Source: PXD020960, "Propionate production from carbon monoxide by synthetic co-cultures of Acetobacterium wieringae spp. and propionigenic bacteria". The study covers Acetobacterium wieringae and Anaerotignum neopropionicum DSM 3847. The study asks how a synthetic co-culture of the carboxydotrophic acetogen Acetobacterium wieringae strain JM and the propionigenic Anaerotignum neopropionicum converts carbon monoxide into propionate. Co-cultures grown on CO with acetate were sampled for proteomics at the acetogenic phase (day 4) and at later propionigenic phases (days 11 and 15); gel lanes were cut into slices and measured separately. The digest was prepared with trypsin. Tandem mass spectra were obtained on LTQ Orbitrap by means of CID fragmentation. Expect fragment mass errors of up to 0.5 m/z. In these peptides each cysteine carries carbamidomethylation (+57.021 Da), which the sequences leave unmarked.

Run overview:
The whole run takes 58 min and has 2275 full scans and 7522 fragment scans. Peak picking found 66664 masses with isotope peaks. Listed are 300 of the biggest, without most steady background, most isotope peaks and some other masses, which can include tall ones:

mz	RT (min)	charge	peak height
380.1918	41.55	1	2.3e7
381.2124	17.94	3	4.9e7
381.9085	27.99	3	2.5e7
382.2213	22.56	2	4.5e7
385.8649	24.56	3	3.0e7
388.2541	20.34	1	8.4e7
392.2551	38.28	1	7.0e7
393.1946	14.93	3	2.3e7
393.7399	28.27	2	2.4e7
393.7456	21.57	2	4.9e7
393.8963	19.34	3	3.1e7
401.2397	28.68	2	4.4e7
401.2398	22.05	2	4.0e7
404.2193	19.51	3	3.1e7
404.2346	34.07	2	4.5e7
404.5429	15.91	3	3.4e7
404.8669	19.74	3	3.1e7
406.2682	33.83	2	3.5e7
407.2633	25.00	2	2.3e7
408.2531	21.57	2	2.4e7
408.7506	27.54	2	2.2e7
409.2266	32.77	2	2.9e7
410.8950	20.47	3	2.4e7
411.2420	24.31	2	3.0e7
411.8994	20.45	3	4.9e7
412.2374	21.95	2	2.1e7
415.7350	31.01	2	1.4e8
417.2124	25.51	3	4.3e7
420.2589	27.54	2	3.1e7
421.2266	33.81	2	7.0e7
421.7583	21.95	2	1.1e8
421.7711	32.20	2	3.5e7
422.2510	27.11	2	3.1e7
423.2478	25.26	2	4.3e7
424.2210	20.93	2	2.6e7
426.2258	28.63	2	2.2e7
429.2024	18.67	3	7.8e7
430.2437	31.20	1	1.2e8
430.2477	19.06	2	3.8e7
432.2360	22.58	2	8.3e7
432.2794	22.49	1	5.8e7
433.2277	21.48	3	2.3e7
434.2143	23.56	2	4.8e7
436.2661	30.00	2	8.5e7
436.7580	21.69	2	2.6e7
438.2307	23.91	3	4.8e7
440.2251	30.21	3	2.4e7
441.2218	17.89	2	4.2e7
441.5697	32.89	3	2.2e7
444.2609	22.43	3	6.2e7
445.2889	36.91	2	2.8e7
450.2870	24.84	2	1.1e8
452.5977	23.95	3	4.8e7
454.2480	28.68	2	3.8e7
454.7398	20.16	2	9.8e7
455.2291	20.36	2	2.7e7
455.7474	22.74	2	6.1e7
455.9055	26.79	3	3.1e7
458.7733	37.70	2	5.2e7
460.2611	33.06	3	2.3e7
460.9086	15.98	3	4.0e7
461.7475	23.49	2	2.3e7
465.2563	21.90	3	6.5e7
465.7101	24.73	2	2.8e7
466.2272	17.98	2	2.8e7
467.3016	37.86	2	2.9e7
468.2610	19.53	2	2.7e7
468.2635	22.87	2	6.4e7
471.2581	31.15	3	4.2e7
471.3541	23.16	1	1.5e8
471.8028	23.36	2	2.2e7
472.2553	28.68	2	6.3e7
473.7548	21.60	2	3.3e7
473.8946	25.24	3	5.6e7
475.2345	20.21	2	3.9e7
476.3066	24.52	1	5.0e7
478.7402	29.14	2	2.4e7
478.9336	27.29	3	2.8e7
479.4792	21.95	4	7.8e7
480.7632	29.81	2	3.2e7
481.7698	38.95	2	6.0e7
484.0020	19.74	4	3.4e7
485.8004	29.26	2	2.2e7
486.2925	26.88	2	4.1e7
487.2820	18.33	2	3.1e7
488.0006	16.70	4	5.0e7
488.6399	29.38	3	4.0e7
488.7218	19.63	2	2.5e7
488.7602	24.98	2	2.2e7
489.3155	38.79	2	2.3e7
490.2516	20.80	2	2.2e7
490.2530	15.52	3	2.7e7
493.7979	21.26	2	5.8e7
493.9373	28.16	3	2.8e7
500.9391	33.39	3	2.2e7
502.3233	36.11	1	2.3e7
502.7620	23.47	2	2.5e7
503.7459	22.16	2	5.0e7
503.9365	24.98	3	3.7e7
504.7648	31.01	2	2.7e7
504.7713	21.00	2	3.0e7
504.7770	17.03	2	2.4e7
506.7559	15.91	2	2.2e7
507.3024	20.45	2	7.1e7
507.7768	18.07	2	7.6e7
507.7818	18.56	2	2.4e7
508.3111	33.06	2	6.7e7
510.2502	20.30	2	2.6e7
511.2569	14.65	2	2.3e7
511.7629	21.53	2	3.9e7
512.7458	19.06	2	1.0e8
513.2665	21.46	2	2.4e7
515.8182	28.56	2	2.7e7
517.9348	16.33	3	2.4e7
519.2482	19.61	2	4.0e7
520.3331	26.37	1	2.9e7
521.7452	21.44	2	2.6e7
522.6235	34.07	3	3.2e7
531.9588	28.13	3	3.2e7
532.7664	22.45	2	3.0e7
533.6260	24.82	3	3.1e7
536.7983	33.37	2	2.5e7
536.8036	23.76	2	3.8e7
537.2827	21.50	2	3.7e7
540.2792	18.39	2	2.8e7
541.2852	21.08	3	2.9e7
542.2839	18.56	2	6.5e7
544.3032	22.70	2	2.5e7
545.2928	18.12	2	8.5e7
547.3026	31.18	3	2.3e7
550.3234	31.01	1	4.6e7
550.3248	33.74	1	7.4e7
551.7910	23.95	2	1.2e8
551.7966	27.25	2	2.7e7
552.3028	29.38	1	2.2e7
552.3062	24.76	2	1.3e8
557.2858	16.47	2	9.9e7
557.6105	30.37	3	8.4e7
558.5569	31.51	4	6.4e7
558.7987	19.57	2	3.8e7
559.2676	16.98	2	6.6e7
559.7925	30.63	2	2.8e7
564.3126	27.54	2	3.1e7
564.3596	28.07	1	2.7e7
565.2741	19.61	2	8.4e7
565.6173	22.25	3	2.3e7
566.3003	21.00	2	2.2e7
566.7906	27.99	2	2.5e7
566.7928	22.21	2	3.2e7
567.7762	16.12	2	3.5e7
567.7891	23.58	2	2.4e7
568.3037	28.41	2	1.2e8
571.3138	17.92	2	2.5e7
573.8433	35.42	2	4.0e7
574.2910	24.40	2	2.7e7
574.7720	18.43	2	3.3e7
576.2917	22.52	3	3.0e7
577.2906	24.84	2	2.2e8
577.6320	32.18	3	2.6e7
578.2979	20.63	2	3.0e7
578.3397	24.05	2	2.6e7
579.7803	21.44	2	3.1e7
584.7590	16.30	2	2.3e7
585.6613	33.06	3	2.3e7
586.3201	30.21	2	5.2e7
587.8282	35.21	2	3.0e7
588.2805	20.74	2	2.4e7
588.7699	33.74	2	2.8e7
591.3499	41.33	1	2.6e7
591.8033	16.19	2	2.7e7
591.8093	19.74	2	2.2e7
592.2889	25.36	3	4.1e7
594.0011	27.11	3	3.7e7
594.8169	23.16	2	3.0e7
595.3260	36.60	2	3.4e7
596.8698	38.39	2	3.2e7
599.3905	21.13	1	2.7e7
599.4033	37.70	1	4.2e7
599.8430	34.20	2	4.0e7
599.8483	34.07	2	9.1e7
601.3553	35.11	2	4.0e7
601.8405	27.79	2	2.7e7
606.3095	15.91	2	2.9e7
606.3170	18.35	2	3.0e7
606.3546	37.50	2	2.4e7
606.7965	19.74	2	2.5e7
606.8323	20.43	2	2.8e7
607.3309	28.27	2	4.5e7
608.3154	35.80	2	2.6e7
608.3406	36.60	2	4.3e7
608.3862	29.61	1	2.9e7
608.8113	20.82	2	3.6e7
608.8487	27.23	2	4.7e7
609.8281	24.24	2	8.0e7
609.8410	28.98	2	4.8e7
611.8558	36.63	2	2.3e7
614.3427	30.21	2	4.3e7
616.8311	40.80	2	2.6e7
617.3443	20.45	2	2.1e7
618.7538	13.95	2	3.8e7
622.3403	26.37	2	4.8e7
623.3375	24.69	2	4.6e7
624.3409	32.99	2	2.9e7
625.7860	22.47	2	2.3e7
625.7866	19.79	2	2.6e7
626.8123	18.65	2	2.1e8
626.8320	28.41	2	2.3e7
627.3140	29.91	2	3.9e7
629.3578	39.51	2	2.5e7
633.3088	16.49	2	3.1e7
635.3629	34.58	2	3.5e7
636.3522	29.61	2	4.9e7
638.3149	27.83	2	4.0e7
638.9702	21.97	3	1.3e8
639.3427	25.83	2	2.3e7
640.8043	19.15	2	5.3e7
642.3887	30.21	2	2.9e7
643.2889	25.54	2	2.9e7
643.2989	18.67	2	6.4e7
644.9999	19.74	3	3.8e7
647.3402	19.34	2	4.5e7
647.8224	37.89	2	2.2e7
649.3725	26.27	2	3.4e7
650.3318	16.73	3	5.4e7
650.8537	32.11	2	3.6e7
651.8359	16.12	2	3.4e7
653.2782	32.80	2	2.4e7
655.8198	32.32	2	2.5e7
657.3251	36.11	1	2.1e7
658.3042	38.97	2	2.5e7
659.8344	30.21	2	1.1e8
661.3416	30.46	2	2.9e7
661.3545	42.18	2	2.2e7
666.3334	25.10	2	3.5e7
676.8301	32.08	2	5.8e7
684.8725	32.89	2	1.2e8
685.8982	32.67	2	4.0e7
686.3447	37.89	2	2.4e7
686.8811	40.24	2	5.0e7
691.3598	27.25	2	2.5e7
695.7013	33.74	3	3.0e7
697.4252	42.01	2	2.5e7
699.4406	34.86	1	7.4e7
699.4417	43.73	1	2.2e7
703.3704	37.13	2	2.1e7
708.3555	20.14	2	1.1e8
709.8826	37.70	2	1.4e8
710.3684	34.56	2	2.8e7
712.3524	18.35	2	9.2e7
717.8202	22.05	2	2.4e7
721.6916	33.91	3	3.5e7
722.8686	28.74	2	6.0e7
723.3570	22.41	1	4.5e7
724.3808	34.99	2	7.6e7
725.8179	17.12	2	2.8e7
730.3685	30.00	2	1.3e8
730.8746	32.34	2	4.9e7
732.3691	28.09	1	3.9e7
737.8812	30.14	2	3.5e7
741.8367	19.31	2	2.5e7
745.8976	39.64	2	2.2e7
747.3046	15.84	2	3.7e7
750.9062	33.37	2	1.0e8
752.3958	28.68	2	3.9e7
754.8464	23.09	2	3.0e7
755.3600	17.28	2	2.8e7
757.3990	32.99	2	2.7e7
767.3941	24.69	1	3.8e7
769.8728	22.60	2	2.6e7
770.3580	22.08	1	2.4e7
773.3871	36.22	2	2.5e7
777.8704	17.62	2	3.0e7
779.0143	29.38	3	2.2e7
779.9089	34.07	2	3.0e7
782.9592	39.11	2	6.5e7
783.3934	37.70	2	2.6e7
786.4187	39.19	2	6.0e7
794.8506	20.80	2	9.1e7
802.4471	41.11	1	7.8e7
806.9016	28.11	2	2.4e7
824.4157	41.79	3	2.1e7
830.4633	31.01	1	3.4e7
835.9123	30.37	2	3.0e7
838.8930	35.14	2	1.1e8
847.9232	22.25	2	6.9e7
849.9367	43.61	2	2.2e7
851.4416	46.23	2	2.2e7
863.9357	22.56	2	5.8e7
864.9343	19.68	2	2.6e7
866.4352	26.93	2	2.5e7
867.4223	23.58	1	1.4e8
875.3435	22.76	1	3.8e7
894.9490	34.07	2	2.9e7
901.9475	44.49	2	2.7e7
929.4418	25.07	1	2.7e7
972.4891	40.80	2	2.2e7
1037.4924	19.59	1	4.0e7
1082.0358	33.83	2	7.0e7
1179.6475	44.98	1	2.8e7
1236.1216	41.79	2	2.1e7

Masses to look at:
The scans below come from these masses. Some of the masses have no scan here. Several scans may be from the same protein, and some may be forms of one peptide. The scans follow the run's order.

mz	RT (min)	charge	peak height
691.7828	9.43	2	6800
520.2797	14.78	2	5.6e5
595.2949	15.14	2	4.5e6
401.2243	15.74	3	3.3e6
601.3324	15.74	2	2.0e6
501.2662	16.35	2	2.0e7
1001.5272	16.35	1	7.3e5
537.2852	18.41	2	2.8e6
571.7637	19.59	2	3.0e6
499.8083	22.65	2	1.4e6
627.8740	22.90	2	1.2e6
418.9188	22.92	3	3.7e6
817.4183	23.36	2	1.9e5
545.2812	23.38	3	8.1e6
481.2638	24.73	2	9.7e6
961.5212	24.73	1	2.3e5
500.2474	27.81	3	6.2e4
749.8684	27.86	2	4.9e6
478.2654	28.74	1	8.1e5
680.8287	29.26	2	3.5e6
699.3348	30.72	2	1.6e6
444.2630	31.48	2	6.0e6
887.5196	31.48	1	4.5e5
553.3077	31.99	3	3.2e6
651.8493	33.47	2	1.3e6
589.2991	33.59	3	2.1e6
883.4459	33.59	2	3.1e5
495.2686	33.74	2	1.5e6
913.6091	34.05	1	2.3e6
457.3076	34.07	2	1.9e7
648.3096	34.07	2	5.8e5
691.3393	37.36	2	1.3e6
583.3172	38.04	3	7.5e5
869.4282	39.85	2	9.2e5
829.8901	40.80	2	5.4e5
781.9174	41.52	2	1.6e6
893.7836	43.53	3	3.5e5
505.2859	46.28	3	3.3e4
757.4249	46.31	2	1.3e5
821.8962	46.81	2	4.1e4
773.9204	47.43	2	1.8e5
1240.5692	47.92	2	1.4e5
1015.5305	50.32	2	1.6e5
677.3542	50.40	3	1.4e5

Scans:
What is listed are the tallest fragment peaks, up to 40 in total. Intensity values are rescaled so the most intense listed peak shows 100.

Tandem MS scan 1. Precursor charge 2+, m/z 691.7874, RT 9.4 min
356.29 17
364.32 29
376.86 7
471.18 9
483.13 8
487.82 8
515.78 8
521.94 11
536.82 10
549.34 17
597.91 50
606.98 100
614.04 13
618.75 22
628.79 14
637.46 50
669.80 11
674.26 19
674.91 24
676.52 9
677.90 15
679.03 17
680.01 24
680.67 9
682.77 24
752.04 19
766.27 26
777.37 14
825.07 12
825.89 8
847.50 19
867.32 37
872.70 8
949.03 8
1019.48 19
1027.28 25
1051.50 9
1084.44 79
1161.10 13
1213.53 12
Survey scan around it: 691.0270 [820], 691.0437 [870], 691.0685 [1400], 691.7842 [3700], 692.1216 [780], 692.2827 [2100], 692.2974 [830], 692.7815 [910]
Proposed peptides:
  AVQGCTGCNACGK (99%)
Assignments: 606.98 y11++, 1084.44 y10, 597.91 y11-H2O++, 867.32 y8, 364.32 y3, 766.27 y7, 1027.28 y9, 682.77 parent-H2O++, 674.26 b7, 1019.48 b10, 356.29 b4, 549.34 y5

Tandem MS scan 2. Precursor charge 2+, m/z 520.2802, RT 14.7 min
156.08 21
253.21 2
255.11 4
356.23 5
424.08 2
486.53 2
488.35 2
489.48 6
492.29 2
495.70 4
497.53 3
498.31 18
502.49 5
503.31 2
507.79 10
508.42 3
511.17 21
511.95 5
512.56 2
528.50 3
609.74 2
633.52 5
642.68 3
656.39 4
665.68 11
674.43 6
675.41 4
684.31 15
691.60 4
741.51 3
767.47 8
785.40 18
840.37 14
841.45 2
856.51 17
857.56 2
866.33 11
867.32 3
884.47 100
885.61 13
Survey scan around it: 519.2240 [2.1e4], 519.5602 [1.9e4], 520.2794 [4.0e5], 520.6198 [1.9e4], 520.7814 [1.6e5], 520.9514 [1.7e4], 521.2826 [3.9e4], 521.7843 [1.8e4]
Proposed peptides:
  LREEGVTVH (99%)
Assignments: 884.47 b8, 156.08 y1, 785.40 b7, 856.51 a8, 684.31 b6, 885.61 b8 isotope, 866.33 b8-H2O, 767.47 b7-H2O, 356.23 y3, 656.39 a6, 255.11 y2, 867.32 b8-H2O isotope, 253.21 b2-NH3

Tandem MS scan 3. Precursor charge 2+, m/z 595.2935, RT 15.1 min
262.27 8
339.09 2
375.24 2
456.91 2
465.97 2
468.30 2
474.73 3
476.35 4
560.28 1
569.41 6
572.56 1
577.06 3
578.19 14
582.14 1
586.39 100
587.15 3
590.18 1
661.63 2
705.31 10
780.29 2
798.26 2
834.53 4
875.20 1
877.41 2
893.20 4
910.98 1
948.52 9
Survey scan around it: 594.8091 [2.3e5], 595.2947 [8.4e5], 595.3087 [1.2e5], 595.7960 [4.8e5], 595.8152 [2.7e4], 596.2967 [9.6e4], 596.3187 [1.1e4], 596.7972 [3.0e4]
Proposed peptides:
  QLNEDNTISR (99%)
Assignments: 586.39 parent-H2O++, 705.31 y6, 948.52 y8, 262.27 y2, 834.53 y7, 476.35 y4, 474.73 y8++, 375.24 y3, 339.09 b3-NH3, 798.26 b7-NH3

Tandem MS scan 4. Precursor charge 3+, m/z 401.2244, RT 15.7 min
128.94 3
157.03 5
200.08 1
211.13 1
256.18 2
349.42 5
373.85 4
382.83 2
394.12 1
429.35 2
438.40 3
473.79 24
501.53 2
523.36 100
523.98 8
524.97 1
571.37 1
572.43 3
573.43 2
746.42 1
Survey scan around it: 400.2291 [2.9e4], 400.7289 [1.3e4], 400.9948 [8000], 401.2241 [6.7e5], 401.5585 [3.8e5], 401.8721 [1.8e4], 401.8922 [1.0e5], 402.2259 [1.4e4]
Proposed peptides:
  GVVAEPNPYKK (99%)
Assignments: 523.36 y9++, 473.79 y8++, 349.42 y9+++, 157.03 b2, 256.18 b3, 429.35 y7-H2O++

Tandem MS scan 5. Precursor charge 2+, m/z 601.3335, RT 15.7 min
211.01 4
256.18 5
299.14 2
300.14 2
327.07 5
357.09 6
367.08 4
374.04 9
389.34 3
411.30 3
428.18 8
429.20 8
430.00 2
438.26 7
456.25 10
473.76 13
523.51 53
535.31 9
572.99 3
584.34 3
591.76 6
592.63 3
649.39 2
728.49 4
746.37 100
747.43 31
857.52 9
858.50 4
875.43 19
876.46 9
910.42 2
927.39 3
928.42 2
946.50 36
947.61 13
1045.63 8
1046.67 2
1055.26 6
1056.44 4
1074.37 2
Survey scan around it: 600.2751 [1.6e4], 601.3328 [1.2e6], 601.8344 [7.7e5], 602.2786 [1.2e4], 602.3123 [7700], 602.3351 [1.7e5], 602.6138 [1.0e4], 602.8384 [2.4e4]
Same neutral mass as scan 4, at another charge and at about the same time. Shared peaks include that scan's b3, y8++ and y9++.
Proposed peptides:
  GVVAEPNPYKK (99%)
Assignments: 746.37 y6, 523.51 y9++, 946.50 y8, 747.43 y6 isotope, 875.43 y7, 473.76 y8++, 947.61 y8 isotope, 456.25 b5, 535.31 y4, 374.04 y6++, 857.52 y7-H2O, 876.46 y7 isotope, 429.20 y7-H2O++, 428.18 a5, 1045.63 y9, 256.18 b3, 327.07 b4, 728.49 y6-H2O, 927.39 b9, 572.99 y10++, 1046.67 y9 isotope, 299.14 a4, 910.42 b9-NH3

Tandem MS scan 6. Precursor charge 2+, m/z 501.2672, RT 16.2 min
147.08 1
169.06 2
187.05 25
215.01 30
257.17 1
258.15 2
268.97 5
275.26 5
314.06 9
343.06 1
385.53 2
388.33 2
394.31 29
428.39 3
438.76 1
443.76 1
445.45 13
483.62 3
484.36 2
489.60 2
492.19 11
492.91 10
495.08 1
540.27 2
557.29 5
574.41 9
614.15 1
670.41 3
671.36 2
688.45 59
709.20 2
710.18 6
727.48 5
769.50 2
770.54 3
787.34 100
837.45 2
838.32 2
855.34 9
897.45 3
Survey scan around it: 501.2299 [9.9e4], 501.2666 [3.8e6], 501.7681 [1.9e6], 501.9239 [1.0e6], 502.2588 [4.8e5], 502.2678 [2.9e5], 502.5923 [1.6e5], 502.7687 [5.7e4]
Proposed peptides:
  DVVNEGIQK (99%)
Assignments: 787.34 y7, 688.45 y6, 215.01 b2, 394.31 y7++, 187.05 a2, 445.45 y4, 492.19 parent-H2O++, 574.41 y5, 855.34 b8, 314.06 b3, 275.26 y2, 727.48 b7, 770.54 y7-NH3, 670.41 y6-H2O, 258.15 y2-NH3, 838.32 b8-NH3, 388.33 y3

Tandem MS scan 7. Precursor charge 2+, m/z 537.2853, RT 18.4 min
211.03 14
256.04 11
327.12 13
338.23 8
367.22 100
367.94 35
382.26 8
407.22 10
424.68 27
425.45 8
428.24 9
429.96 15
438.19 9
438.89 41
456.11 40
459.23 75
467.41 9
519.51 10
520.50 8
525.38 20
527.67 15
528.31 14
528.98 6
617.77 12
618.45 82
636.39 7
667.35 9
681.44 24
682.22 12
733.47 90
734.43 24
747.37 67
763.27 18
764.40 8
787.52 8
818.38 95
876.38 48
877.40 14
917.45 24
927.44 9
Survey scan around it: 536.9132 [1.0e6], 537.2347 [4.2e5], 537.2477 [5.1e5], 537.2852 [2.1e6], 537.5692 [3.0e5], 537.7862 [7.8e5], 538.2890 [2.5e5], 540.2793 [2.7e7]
Compared with scan 5, the neutral mass is about 128.10 Da lighter. Recurring here: scan 5's b3, b4, b5 and b9. Moved by the same mass: scan 5's y4 to 407.22 (y3 here), y6 to 618.45 (y5 here), y7 to 747.37 (y6 here), y8 to 818.38 (y7 here), y9 to 917.45 (y8 here).
Proposed peptides:
  GVVAEPNPYK (99%)
Assignments: 818.38 y7, 618.45 y5, 459.23 y8++, 747.37 y6, 456.11 b5, 917.45 y8, 528.31 parent-H2O++, 327.12 b4, 256.04 b3, 407.22 y3, 927.44 b9, 667.35 b7, 438.19 b5-H2O, 428.24 a5

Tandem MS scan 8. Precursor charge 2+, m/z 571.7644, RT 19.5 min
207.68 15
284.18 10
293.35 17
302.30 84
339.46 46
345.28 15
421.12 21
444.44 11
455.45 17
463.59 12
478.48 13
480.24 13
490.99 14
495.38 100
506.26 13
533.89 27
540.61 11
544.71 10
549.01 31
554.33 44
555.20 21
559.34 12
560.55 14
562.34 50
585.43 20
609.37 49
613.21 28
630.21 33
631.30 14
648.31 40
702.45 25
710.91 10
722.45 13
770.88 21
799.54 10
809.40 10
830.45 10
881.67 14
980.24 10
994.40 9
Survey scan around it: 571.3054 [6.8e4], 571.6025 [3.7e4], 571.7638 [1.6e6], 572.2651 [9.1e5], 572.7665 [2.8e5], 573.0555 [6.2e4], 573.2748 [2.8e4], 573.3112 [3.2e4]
Proposed peptides:
  SGEFINPNHQ (90%)
Assignments: 495.38 y4, 562.34 parent-H2O++, 609.37 y5, 648.31 b6, 630.21 b6-H2O, 421.12 b4, 722.45 y6, 284.18 y2

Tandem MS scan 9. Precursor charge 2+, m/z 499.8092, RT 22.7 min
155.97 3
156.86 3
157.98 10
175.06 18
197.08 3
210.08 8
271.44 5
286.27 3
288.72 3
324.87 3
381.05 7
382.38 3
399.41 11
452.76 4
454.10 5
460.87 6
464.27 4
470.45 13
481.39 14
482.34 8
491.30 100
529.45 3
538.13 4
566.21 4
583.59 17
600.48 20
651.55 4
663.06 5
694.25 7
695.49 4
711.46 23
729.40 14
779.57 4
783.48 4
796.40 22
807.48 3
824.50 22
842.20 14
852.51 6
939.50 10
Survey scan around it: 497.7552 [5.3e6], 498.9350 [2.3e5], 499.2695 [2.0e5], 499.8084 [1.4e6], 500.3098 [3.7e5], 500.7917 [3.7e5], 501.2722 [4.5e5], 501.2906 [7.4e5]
Proposed peptides:
  RLEAIQIR (98%)
Assignments: 491.30 parent-H2O++, 711.46 b6, 824.50 b7, 600.48 y5, 175.06 y1, 583.59 b5, 729.40 y6, 470.45 b4, 399.41 b3, 157.98 y1-NH3, 807.48 b7-NH3, 529.45 y4, 382.38 b3-NH3

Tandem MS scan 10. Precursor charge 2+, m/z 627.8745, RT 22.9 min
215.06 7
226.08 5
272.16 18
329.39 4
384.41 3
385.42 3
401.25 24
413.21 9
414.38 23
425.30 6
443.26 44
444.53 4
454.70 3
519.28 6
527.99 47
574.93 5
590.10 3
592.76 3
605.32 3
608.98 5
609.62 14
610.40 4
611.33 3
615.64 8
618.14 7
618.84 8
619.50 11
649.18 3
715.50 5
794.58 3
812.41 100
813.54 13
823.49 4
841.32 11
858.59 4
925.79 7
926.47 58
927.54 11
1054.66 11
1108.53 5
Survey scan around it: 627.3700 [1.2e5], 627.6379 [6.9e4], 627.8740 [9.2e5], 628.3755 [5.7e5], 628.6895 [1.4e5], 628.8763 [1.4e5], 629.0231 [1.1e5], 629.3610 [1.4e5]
Proposed peptides:
  SIKNPSTLPGLK (99%)
Assignments: 812.41 y8, 926.47 y9, 527.99 y10++, 443.26 b4, 414.38 y4, 813.54 y8 isotope, 927.54 y9 isotope, 841.32 b8, 1054.66 y10, 618.84 parent-H2O++, 425.30 b4-H2O, 715.50 y7, 1108.53 b11, 823.49 b8-H2O, 329.39 b3, 794.58 y8-H2O

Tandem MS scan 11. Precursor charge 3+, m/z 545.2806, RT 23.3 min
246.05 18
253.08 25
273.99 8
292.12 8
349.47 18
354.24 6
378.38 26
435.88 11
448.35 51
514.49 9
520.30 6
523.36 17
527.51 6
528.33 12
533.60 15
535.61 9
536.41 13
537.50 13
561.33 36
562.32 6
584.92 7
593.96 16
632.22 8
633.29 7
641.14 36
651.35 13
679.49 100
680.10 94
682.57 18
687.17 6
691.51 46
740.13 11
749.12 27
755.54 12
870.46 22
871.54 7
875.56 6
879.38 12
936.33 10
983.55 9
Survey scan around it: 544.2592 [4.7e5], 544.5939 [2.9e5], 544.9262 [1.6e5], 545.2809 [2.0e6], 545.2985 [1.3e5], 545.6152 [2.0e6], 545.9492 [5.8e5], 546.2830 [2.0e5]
Proposed peptides:
  HDTPSIIDGHIVSSR (99%)
Assignments: 448.35 y4, 691.51 y13++, 641.14 y12++, 561.33 y5, 749.12 y14++, 378.38 y7++, 253.08 b2, 870.46 y8, 682.57 y13-H2O++, 593.96 b11++, 651.35 b6, 537.50 b10++, 879.38 b8, 755.54 y7, 528.33 b10-H2O++, 435.88 y8++, 740.13 y14-H2O++, 936.33 b9, 983.55 y9, 871.54 y8 isotope, 584.92 b11-H2O++, 354.24 b3, 520.30 b5-H2O, 562.32 y5 isotope, 687.17 b13++

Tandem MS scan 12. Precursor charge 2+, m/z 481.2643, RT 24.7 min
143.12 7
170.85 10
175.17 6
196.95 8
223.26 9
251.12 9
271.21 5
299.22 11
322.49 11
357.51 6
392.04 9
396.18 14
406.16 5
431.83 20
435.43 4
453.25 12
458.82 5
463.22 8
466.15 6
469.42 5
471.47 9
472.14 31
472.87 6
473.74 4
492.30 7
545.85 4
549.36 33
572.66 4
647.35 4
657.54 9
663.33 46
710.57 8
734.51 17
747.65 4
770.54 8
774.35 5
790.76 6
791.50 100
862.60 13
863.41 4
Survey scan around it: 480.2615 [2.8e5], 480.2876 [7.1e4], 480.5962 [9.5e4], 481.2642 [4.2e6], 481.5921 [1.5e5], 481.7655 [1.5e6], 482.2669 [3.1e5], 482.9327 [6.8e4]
Proposed peptides:
  VAGANGGLFR (99%)
Assignments: 791.50 y8, 663.33 y6, 549.36 y5, 472.14 parent-H2O++, 431.83 y9++, 734.51 y7, 396.18 b5-NH3 or y8++, 862.60 y9, 453.25 b6-NH3, 299.22 b4, 322.49 y2, 770.54 b9-NH3, 492.30 y4, 143.12 a2, 175.17 y1, 774.35 y8-NH3, 271.21 a4, 863.41 y9 isotope, 435.43 y3

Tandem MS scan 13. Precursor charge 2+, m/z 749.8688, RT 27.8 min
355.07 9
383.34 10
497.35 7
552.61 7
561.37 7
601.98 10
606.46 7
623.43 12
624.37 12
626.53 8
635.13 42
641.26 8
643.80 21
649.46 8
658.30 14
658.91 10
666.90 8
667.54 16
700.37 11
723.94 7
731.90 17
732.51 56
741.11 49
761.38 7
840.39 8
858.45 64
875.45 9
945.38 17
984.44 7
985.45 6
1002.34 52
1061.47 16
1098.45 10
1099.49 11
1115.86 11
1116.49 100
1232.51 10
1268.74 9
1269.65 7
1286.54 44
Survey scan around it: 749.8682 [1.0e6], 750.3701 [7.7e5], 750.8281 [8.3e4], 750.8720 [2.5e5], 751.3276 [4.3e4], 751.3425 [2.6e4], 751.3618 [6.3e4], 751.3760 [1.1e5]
Proposed peptides:
  VIGINGSPHGEGNTF (99%)
Assignments: 1116.49 y11, 858.45 y8, 1002.34 y10, 741.11 parent-H2O++, 1286.54 y13, 643.80 y13++, 945.38 y9, 667.54 b14++, 1061.47 b11, 623.43 b7-H2O, 700.37 y14++, 1099.49 y11-NH3, 1232.51 b13, 1098.45 y11-H2O, 383.34 b4, 355.07 a4, 875.45 b9, 641.26 b7, 840.39 y8-H2O, 761.38 y7, 984.44 y10-H2O, 497.35 b5

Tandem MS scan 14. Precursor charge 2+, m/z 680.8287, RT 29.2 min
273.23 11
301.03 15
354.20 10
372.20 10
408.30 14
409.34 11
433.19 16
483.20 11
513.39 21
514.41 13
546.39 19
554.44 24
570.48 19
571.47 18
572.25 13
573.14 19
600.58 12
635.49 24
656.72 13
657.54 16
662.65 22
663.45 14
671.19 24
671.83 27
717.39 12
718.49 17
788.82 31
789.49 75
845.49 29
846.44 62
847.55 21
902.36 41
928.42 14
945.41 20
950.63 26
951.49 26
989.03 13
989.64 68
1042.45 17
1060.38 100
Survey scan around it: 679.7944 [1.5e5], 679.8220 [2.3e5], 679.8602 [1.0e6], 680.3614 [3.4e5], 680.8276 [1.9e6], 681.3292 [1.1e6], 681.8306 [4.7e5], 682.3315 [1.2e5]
Proposed peptides:
  SGGVASIDQLNHY (99%)
Assignments: 1060.38 y9, 789.49 y6, 989.64 y8, 902.36 y7, 671.83 parent-H2O++, 554.44 b7-H2O, 546.39 y4, 1042.45 b11, 433.19 y3, 301.03 b4, 928.42 b10, 273.23 a4, 354.20 b5-H2O, 372.20 b5

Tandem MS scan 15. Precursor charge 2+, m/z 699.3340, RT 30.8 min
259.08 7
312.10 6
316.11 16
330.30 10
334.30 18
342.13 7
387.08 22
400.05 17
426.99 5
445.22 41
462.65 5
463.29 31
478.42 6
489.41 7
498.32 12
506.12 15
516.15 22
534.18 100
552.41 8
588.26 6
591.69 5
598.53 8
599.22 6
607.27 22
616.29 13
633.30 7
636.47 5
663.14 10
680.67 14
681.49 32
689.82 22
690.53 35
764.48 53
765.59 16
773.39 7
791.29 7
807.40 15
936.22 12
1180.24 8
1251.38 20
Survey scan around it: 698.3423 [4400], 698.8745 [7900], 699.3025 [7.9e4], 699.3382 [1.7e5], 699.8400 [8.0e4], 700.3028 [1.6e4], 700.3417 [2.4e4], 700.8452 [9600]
Proposed peptides:
  GFEQETVEM[Oxidation]LAK (99%)
Assignments: 445.22 b4-NH3, 690.53 parent-H2O++, 607.27 y5, 1251.38 b11, 334.30 b3, 316.11 b3-H2O, 807.40 y7, 936.22 y8, 1180.24 b10, 773.39 b7-H2O, 791.29 b7, 588.26 y10-H2O++, 478.42 y4

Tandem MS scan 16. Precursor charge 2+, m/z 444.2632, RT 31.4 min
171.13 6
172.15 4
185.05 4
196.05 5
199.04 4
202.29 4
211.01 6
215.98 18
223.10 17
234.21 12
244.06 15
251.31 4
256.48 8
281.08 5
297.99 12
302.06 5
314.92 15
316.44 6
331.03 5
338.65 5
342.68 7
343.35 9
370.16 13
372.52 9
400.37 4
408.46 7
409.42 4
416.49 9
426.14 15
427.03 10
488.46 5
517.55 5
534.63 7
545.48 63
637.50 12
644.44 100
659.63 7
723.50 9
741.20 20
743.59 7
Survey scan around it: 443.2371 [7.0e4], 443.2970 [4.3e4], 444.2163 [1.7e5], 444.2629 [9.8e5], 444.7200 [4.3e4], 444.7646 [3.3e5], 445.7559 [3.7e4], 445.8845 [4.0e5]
Proposed peptides:
  SGVVGDLLK (99%)
Assignments: 644.44 y6, 545.48 y5, 244.06 b3, 343.35 b4, 372.52 y7++, 723.50 b8-H2O, 743.59 y7, 488.46 y4, 400.37 b5

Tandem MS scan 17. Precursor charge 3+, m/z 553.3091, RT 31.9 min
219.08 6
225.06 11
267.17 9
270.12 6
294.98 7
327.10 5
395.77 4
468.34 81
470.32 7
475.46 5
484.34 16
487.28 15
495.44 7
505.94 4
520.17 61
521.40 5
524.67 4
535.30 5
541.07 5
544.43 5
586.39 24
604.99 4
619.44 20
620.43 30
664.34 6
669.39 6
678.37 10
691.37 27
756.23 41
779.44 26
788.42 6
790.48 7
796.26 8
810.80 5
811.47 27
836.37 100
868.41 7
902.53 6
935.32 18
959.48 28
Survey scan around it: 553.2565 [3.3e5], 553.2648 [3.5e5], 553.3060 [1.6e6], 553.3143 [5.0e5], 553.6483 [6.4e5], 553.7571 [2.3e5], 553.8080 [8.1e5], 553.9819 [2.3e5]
Proposed peptides:
  KGDVLGVAQVAGIM[Oxidation]GVK (90%)
Assignments: 520.17 b11++, 756.23 b16++, 620.43 y6, 691.37 y7, 484.34 b10++, 678.37 b14++, 868.41 b9, 790.48 y8, 669.39 b7, 475.46 b10-H2O++, 604.99 b13++, 395.77 y8++

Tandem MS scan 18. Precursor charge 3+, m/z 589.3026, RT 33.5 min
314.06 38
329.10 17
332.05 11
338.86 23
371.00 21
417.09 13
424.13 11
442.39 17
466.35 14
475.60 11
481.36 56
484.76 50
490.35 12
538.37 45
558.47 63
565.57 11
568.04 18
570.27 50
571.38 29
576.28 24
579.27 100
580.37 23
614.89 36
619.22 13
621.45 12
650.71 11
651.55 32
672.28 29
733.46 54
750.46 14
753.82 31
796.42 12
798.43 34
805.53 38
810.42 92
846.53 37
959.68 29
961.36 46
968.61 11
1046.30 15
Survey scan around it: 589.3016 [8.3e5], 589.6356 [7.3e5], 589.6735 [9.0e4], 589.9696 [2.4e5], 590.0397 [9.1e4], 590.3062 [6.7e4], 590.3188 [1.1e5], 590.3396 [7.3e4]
Proposed peptides:
  RPPDLPEYM[Oxidation]IDYIK (99%)
Assignments: 579.27 b5, 810.42 b13++, 558.47 b9++, 481.36 y7++, 484.76 b8++, 961.36 y7, 538.37 y4, 805.53 y13++ or b7, 614.89 b10++, 798.43 y6, 651.55 y5, 753.82 b12++, 672.28 b11++, 338.86 b6++, 580.37 b5 isotope, 466.35 b4, 796.42 y13-H2O++, 650.71 y10++, 968.61 b8

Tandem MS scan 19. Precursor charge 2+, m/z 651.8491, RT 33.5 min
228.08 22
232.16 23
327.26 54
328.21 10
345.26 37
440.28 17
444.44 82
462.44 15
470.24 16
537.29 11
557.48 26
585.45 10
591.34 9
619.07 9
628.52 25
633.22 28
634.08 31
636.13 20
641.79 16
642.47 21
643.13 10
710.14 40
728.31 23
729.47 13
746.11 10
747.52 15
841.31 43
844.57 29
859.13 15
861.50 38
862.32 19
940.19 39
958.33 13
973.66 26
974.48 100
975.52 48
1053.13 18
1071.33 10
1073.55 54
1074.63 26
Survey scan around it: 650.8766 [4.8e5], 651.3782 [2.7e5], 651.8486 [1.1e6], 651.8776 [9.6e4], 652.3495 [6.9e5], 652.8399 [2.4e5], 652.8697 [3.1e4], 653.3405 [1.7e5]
Proposed peptides:
  ESIEDTAIVLGR (99%)
Assignments: 444.44 y4, 327.26 y3-H2O, 345.26 y3, 844.57 y8, 557.48 y5, 973.66 y9, 628.52 y6, 232.16 y2, 728.31 b7-H2O, 643.13 parent-H2O++

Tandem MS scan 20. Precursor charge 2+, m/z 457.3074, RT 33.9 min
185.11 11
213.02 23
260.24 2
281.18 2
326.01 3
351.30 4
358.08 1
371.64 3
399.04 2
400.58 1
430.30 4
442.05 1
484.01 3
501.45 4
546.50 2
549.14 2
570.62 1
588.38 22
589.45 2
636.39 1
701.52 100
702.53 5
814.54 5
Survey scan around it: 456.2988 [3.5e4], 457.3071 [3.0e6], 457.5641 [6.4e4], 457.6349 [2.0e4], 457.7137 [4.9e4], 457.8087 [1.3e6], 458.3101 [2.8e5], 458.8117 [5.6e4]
Proposed peptides:
  VLISAGILK (99%)
Assignments: 701.52 y7, 213.02 b2, 588.38 y6, 185.11 a2, 814.54 y8, 702.53 y7 isotope, 430.30 y4, 501.45 y5, 351.30 y7++, 326.01 b3, 260.24 y2, 589.45 y6 isotope

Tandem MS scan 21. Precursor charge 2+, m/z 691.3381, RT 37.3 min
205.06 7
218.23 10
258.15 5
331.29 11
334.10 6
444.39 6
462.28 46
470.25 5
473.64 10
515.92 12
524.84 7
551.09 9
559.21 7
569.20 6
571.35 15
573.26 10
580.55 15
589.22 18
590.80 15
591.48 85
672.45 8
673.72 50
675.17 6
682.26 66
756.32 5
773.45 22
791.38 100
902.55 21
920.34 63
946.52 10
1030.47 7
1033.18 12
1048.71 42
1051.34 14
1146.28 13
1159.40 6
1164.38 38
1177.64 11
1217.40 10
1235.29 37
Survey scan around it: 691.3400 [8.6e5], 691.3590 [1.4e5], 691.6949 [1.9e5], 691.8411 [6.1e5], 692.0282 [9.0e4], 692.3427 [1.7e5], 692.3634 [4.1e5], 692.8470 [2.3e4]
Against scan 15, the neutral mass is about 15.99 Da lighter. Shared peaks include that scan's b3. Moved by the same mass: that scan's b10 to 1164.38, b11 to 1235.29.
Proposed peptides:
  GFEQETVEMLAK (99%)
Assignments: 791.38 y7 or b7, 591.48 y5 or b5, 682.26 parent-H2O++, 920.34 y8 or b8, 462.28 y4 or b4, 1048.71 y9, 1164.38 b10, 1235.29 b11, 773.45 b7-H2O or y7-H2O, 902.55 y8-H2O or b8-H2O, 589.22 y10++, 580.55 y10-H2O++, 1051.34 b9, 515.92 y9-H2O++, 1177.64 y10, 331.29 y3, 573.26 b5-H2O, 218.23 y2, 1217.40 b11-H2O, 672.45 y6-H2O, 1030.47 y9-H2O, 205.06 b2, 524.84 y9++, 675.17 b6-NH3, 1159.40 y10-H2O, 334.10 b3

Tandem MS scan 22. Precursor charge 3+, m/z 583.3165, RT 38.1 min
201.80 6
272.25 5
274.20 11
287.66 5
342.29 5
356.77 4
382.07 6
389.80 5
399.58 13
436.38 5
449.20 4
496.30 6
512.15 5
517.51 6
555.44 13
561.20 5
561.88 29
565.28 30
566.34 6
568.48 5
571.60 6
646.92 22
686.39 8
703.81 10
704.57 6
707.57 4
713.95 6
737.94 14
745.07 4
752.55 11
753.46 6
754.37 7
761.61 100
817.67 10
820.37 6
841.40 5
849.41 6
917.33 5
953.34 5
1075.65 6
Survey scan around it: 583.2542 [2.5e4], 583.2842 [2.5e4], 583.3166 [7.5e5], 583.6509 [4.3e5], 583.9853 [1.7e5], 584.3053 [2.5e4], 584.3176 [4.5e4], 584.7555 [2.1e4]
Proposed peptides:
  LLDNVADVIYEIKDK (90%)
Assignments: 761.61 y13++, 561.88 y9++, 646.92 y11++, 555.44 b5, 752.55 y13-H2O++, 703.81 y12++, 817.67 y14++, 342.29 b3, 953.34 b9

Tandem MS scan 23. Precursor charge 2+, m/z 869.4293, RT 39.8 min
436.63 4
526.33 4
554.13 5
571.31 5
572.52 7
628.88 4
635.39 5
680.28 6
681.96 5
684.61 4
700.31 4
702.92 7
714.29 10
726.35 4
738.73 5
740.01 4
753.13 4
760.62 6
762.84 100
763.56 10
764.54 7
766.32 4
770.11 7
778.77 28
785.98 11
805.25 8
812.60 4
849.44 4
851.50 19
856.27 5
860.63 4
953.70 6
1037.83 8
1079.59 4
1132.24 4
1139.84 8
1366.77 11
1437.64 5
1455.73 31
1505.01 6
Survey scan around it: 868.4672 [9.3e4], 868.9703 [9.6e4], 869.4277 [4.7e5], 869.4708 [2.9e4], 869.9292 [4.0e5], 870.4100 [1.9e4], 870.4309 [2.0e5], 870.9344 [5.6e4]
Proposed peptides:
  SGGVASIDQLNHYITY (80%)
  something unlisted (20%)
Assignments: 1455.73 b14, 778.77 b15++, 1366.77 y11, 572.52 b7, 526.33 y8++, 860.63 parent-H2O++

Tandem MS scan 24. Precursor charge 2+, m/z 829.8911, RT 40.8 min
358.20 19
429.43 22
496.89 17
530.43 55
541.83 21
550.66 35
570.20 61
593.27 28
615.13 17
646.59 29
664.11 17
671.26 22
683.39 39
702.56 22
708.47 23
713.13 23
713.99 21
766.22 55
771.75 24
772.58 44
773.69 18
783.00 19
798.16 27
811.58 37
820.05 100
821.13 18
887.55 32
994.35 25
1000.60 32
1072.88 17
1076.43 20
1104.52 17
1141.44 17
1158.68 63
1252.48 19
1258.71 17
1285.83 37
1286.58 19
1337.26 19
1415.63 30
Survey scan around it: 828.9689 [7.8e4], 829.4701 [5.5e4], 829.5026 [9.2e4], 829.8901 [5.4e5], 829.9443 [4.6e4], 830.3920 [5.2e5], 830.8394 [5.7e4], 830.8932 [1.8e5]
Proposed peptides:
  FGLAEM[Oxidation]EVTDEVFR (90%)
Assignments: 766.22 y6, 994.35 y8 or b9, 671.26 y11++, 1337.26 b12, 1252.48 y10-H2O, 1141.44 y9

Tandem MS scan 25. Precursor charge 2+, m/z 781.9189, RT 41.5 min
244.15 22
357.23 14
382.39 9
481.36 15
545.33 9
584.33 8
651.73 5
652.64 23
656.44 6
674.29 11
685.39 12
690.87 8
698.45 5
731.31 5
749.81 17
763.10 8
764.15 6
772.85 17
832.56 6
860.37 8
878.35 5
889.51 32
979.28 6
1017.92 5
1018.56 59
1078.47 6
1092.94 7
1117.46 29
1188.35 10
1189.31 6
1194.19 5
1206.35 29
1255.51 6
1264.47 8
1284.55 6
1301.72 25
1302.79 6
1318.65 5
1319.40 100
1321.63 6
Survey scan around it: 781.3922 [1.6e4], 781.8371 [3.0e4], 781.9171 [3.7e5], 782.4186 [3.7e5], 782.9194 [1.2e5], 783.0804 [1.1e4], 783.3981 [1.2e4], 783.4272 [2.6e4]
Proposed peptides:
  AGLGM[Oxidation]VEGFTNIIPK (99%)
Assignments: 1018.56 y9, 889.51 y8, 1117.46 y10, 1301.72 b13-H2O, 244.15 y2, 772.85 parent-H2O++, 357.23 y3, 685.39 y6, 674.29 b7, 545.33 b6, 584.33 y5, 860.37 b9-H2O, 1321.63 y12, 832.56 y7, 1302.79 b13-H2O isotope, 979.28 b10, 731.31 b8, 878.35 b9

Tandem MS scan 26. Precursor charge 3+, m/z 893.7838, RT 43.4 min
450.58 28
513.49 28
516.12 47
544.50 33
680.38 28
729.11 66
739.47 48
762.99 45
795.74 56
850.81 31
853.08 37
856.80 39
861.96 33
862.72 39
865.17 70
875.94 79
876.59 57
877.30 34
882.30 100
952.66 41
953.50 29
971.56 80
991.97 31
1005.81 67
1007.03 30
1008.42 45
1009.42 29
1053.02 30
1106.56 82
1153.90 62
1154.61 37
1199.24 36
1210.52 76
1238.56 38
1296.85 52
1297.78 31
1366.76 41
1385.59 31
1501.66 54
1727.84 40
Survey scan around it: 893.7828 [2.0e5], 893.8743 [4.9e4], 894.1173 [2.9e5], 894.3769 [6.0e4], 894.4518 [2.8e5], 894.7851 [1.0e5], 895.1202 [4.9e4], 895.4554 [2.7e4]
Proposed peptides:
  ILPAGSEAPGNVDYPFVSTNEFLNK (60%)
  something unlisted (40%)
Assignments: 1106.56 b12, 1210.52 b23++, 1153.90 b22++, 739.47 b8, 952.66 y8, 1727.84 b17, 953.50 y8 isotope

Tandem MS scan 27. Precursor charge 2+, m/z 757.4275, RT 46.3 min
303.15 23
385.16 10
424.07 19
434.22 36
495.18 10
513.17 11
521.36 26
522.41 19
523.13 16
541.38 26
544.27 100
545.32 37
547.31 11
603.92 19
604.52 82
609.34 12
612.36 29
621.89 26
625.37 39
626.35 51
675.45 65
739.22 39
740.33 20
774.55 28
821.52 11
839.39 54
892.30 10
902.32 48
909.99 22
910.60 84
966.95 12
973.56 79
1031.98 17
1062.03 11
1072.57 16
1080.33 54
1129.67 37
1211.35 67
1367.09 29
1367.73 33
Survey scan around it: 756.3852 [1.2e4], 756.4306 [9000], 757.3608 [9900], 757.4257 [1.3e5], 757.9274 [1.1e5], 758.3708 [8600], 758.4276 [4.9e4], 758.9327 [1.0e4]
Proposed peptides:
  GDVLGVAQVAGIMGVK (99%)
Assignments: 910.60 b10, 604.52 y6, 973.56 y10, 675.45 y7, 839.39 b9, 902.32 y9, 1129.67 y12, 434.22 y4, 1367.73 b15, 612.36 b7, 774.55 y8, 541.38 b6, 621.89 y13++, 303.15 y3, 424.07 b5-H2O, 523.13 b6-H2O, 1072.57 y11, 547.31 y5, 821.52 b9-H2O, 513.17 a6, 892.30 b10-H2O, 385.16 b4

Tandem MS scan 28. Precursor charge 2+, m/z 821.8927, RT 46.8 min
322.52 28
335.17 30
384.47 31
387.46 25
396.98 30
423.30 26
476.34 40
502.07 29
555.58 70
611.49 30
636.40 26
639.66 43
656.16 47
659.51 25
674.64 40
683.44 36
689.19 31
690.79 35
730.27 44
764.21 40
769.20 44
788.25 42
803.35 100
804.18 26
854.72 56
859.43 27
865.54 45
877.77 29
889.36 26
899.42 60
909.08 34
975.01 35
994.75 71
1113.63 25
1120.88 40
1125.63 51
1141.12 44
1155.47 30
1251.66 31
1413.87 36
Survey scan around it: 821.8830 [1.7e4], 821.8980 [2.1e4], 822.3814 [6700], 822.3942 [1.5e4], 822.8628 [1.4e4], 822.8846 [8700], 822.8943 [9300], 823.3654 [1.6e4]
Proposed peptides:
  FGLAEMEVTDEVFR (90%)
Assignments: 994.75 y8, 1125.63 y9, 865.54 y7, 877.77 b8, 322.52 y2, 859.43 b8-H2O

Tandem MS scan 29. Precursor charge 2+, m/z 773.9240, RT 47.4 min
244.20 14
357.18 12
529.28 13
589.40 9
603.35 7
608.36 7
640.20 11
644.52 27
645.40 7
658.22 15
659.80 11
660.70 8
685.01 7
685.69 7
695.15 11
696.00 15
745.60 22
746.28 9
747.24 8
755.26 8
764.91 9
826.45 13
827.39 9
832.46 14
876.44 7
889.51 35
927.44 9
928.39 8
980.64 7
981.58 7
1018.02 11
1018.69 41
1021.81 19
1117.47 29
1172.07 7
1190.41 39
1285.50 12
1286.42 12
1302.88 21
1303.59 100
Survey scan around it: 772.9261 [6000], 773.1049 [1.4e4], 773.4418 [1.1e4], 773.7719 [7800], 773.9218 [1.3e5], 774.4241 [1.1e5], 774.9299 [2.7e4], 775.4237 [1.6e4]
Compared with scan 25, the neutral mass is about 15.99 Da lighter. The peaks in common include that scan's y2, y3, y7, y8, y9 and y10. Shifted by that mass: scan 25's b6 to 529.28, b7 to 658.22.
Proposed peptides:
  AGLGMVEGFTNIIPK (99%)
Assignments: 1303.59 b13, 1018.69 y9, 1190.41 b12, 889.51 y8, 1117.47 y10, 644.52 y12-H2O++, 658.22 b7, 244.20 y2, 832.46 y7, 529.28 b6, 357.18 y3, 1285.50 b13-H2O, 640.20 b7-H2O, 764.91 parent-H2O++

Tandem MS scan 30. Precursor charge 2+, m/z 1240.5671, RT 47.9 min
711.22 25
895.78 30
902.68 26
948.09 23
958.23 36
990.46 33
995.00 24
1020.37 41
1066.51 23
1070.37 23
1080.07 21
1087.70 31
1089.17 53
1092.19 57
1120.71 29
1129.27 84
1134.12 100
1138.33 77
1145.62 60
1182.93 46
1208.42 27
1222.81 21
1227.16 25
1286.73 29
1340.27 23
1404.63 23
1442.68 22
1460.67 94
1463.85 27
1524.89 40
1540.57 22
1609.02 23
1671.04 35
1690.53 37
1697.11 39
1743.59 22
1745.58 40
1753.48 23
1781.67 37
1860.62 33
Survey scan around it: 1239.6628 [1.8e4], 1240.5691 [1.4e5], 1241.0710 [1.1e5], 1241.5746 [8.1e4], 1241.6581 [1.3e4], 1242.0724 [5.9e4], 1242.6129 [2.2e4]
Proposed peptides:
  TAGEASQDTEGAQTIEVTAANMVW (60%)
  something unlisted (40%)
Assignments: 1460.67 b15, 1020.37 y9, 990.46 b10, 1860.62 b19, 1442.68 b15-H2O

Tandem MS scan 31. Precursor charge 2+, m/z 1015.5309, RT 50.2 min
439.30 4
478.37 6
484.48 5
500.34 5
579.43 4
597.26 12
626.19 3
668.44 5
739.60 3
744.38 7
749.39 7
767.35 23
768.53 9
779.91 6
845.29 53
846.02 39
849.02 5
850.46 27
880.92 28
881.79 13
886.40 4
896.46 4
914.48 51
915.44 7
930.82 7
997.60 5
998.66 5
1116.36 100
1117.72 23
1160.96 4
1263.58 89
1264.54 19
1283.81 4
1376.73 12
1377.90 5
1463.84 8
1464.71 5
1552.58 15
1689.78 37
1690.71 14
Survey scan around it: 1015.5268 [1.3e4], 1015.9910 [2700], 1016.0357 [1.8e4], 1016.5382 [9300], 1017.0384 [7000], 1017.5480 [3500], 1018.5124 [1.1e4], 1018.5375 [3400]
Proposed peptides:
  VAVAPESLFPEEALVAEMK (90%)
Assignments: 1116.36 y10, 1263.58 y11, 845.29 y15++, 914.48 b9, 1689.78 y15, 880.92 y16++, 767.35 b8, 1264.54 y11 isotope, 1552.58 b15, 1690.71 y15 isotope, 1376.73 y12, 768.53 b8 isotope, 1463.84 y13, 744.38 y7-NH3, 749.39 b8-H2O, 915.44 b9 isotope, 478.37 y4, 1377.90 y12 isotope, 1464.71 y13 isotope, 886.40 a9, 896.46 b9-H2O, 626.19 a7

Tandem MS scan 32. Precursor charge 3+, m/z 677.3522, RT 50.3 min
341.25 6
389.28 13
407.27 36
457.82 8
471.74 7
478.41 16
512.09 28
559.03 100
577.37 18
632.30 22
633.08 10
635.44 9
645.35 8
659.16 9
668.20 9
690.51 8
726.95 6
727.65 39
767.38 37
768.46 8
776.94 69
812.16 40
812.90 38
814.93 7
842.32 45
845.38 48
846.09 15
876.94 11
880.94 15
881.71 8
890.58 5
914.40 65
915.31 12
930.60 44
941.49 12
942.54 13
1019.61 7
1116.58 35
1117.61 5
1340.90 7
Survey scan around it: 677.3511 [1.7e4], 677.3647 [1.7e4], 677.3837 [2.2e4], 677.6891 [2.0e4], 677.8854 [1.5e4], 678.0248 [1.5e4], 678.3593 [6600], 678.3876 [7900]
Same neutral mass as scan 31, in a different charge state and at about the same time. Shared peaks include that scan's b8, b9, y4, y10, y15++ and y16++.
Proposed peptides:
  VAVAPESLFPEEALVAEMK (99%)
Assignments: 559.03 y10++, 776.94 b15++, 914.40 b9, 845.38 y15++, 930.60 y17++, 727.65 b14++, 812.90 b16++, 767.38 b8, 407.27 y3, 1116.58 y10, 632.30 y11++, 577.37 y5, 478.41 y4, 880.94 y16++, 389.28 y3-H2O, 942.54 b18++, 915.31 b9 isotope, 876.94 b17++, 635.44 b12++, 768.46 b8 isotope, 690.51 y6, 457.82 b9++, 1340.90 b13, 1019.61 y9, 341.25 b4, 1117.61 y10 isotope, 890.58 y8

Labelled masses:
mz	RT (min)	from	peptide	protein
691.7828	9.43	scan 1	AVQGCTGCNACGK	Flavodoxin family protein (A0ABY6HCG7)
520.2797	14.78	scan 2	LREEGVTVH	yraA
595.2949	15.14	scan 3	QLNEDNTISR	Ig domain-containing protein (A0A5D0WTM5)
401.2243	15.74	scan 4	GVVAEPNPYKK	Flavodoxin family protein (A0ABY6HCG7)
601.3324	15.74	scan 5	GVVAEPNPYKK	Flavodoxin family protein (A0ABY6HCG7)
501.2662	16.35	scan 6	DVVNEGIQK	Flavodoxin family protein (A0ABY6HCG7)
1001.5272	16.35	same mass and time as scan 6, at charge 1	DVVNEGIQK	Flavodoxin family protein (A0ABY6HCG7)
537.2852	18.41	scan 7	GVVAEPNPYK	Flavodoxin family protein (A0ABY6HCG7)
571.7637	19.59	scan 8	SGEFINPNHQ	moaC
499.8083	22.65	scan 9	RLEAIQIR	Ig domain-containing protein (A0A5D0WTM5)
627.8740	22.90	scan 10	SIKNPSTLPGLK	Ig domain-containing protein (A0A5D0WTM5)
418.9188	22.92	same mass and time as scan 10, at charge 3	SIKNPSTLPGLK	Ig domain-containing protein (A0A5D0WTM5)
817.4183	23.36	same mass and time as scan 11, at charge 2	HDTPSIIDGHIVSSR	yraA
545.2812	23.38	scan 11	HDTPSIIDGHIVSSR	yraA
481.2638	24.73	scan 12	VAGANGGLFR	Flavodoxin family protein (A0ABY6HCG7)
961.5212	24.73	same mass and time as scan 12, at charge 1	VAGANGGLFR	Flavodoxin family protein (A0ABY6HCG7)
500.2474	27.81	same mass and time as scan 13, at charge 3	VIGINGSPHGEGNTF	Flavodoxin family protein (A0ABY6HCG7)
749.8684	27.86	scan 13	VIGINGSPHGEGNTF	Flavodoxin family protein (A0ABY6HCG7)
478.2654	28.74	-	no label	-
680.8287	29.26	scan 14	SGGVASIDQLNHY	Flavodoxin family protein (A0ABY6HCG7)
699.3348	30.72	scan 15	GFEQETVEM[Oxidation]LAK	argF
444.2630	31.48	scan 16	SGVVGDLLK	argF
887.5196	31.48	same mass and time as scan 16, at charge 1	SGVVGDLLK	argF
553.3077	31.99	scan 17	KGDVLGVAQVAGIM[Oxidation]GVK	moaC
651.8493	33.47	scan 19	ESIEDTAIVLGR	argF
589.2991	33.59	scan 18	RPPDLPEYM[Oxidation]IDYIK	yraA
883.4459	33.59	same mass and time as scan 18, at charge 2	RPPDLPEYM[Oxidation]IDYIK	yraA
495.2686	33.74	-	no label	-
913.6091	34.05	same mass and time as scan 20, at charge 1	VLISAGILK	yraA
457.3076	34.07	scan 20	VLISAGILK	yraA
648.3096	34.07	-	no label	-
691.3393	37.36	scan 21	GFEQETVEMLAK	argF
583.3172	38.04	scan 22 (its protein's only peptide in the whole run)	LLDNVADVIYEIKDK	msr(D) (rests on one peptide)
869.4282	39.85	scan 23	SGGVASIDQLNHYITY (uncertain)	Flavodoxin family protein (A0ABY6HCG7), if the peptide is right
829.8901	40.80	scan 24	FGLAEM[Oxidation]EVTDEVFR	argF
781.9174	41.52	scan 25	AGLGM[Oxidation]VEGFTNIIPK	upp
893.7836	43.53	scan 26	ILPAGSEAPGNVDYPFVSTNEFLNK (uncertain)	Ig domain-containing protein (A0A5D0WTM5), if the peptide is right
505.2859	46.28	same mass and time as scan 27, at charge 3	GDVLGVAQVAGIMGVK	moaC
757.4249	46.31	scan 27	GDVLGVAQVAGIMGVK	moaC
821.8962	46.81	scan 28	FGLAEMEVTDEVFR	argF
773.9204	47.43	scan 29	AGLGMVEGFTNIIPK	upp
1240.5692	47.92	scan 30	TAGEASQDTEGAQTIEVTAANMVW (uncertain)	Flavodoxin family protein (A0ABY6HCG7), if the peptide is right
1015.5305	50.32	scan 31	VAVAPESLFPEEALVAEMK	argF
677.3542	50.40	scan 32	VAVAPESLFPEEALVAEMK	argF

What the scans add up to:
- Scans 1, 4, 5, 6, 7, 12, 13 and 14: 7 peptides of Flavodoxin family protein (LNN31_10960, A0ABY6HCG7, Acetobacterium wieringae). These scans cover residues 3-17, 43-55, 66-74, 106-115, 128-140 and 194-204 of its 211 residues. Scans 23 and 30 may belong here too.
- Scans 2, 11, 18 and 20: 4 peptides of Putative cysteine protease YraA (yraA, A0A1F2PE70, Acetobacterium wieringae). These scans cover residues 26-34, 109-117 and 139-167 of its 173 residues.
- Scans 3, 9 and 10: 3 peptides of Ig domain-containing protein (FXB42_05450, A0A5D0WTM5, Acetobacterium wieringae). These scans cover residues 101-108, 187-198 and 265-274 of its 285 residues. Scan 26 may belong here too.
- Scans 8, 17 and 27: 3 peptides of Cyclic pyranopterin monophosphate synthase (moaC, A0A1F2PDQ2, Acetobacterium wieringae). These scans cover residues 58-74 and 159-168 of its 168 residues.
- Scans 15, 16, 19, 21, 24, 28, 31 and 32: 5 peptides of Ornithine carbamoyltransferase (argF, A0A5D0WK32, Acetobacterium wieringae). These scans cover residues 35-43, 85-96, 105-116, 180-198 and 287-300 of its 327 residues.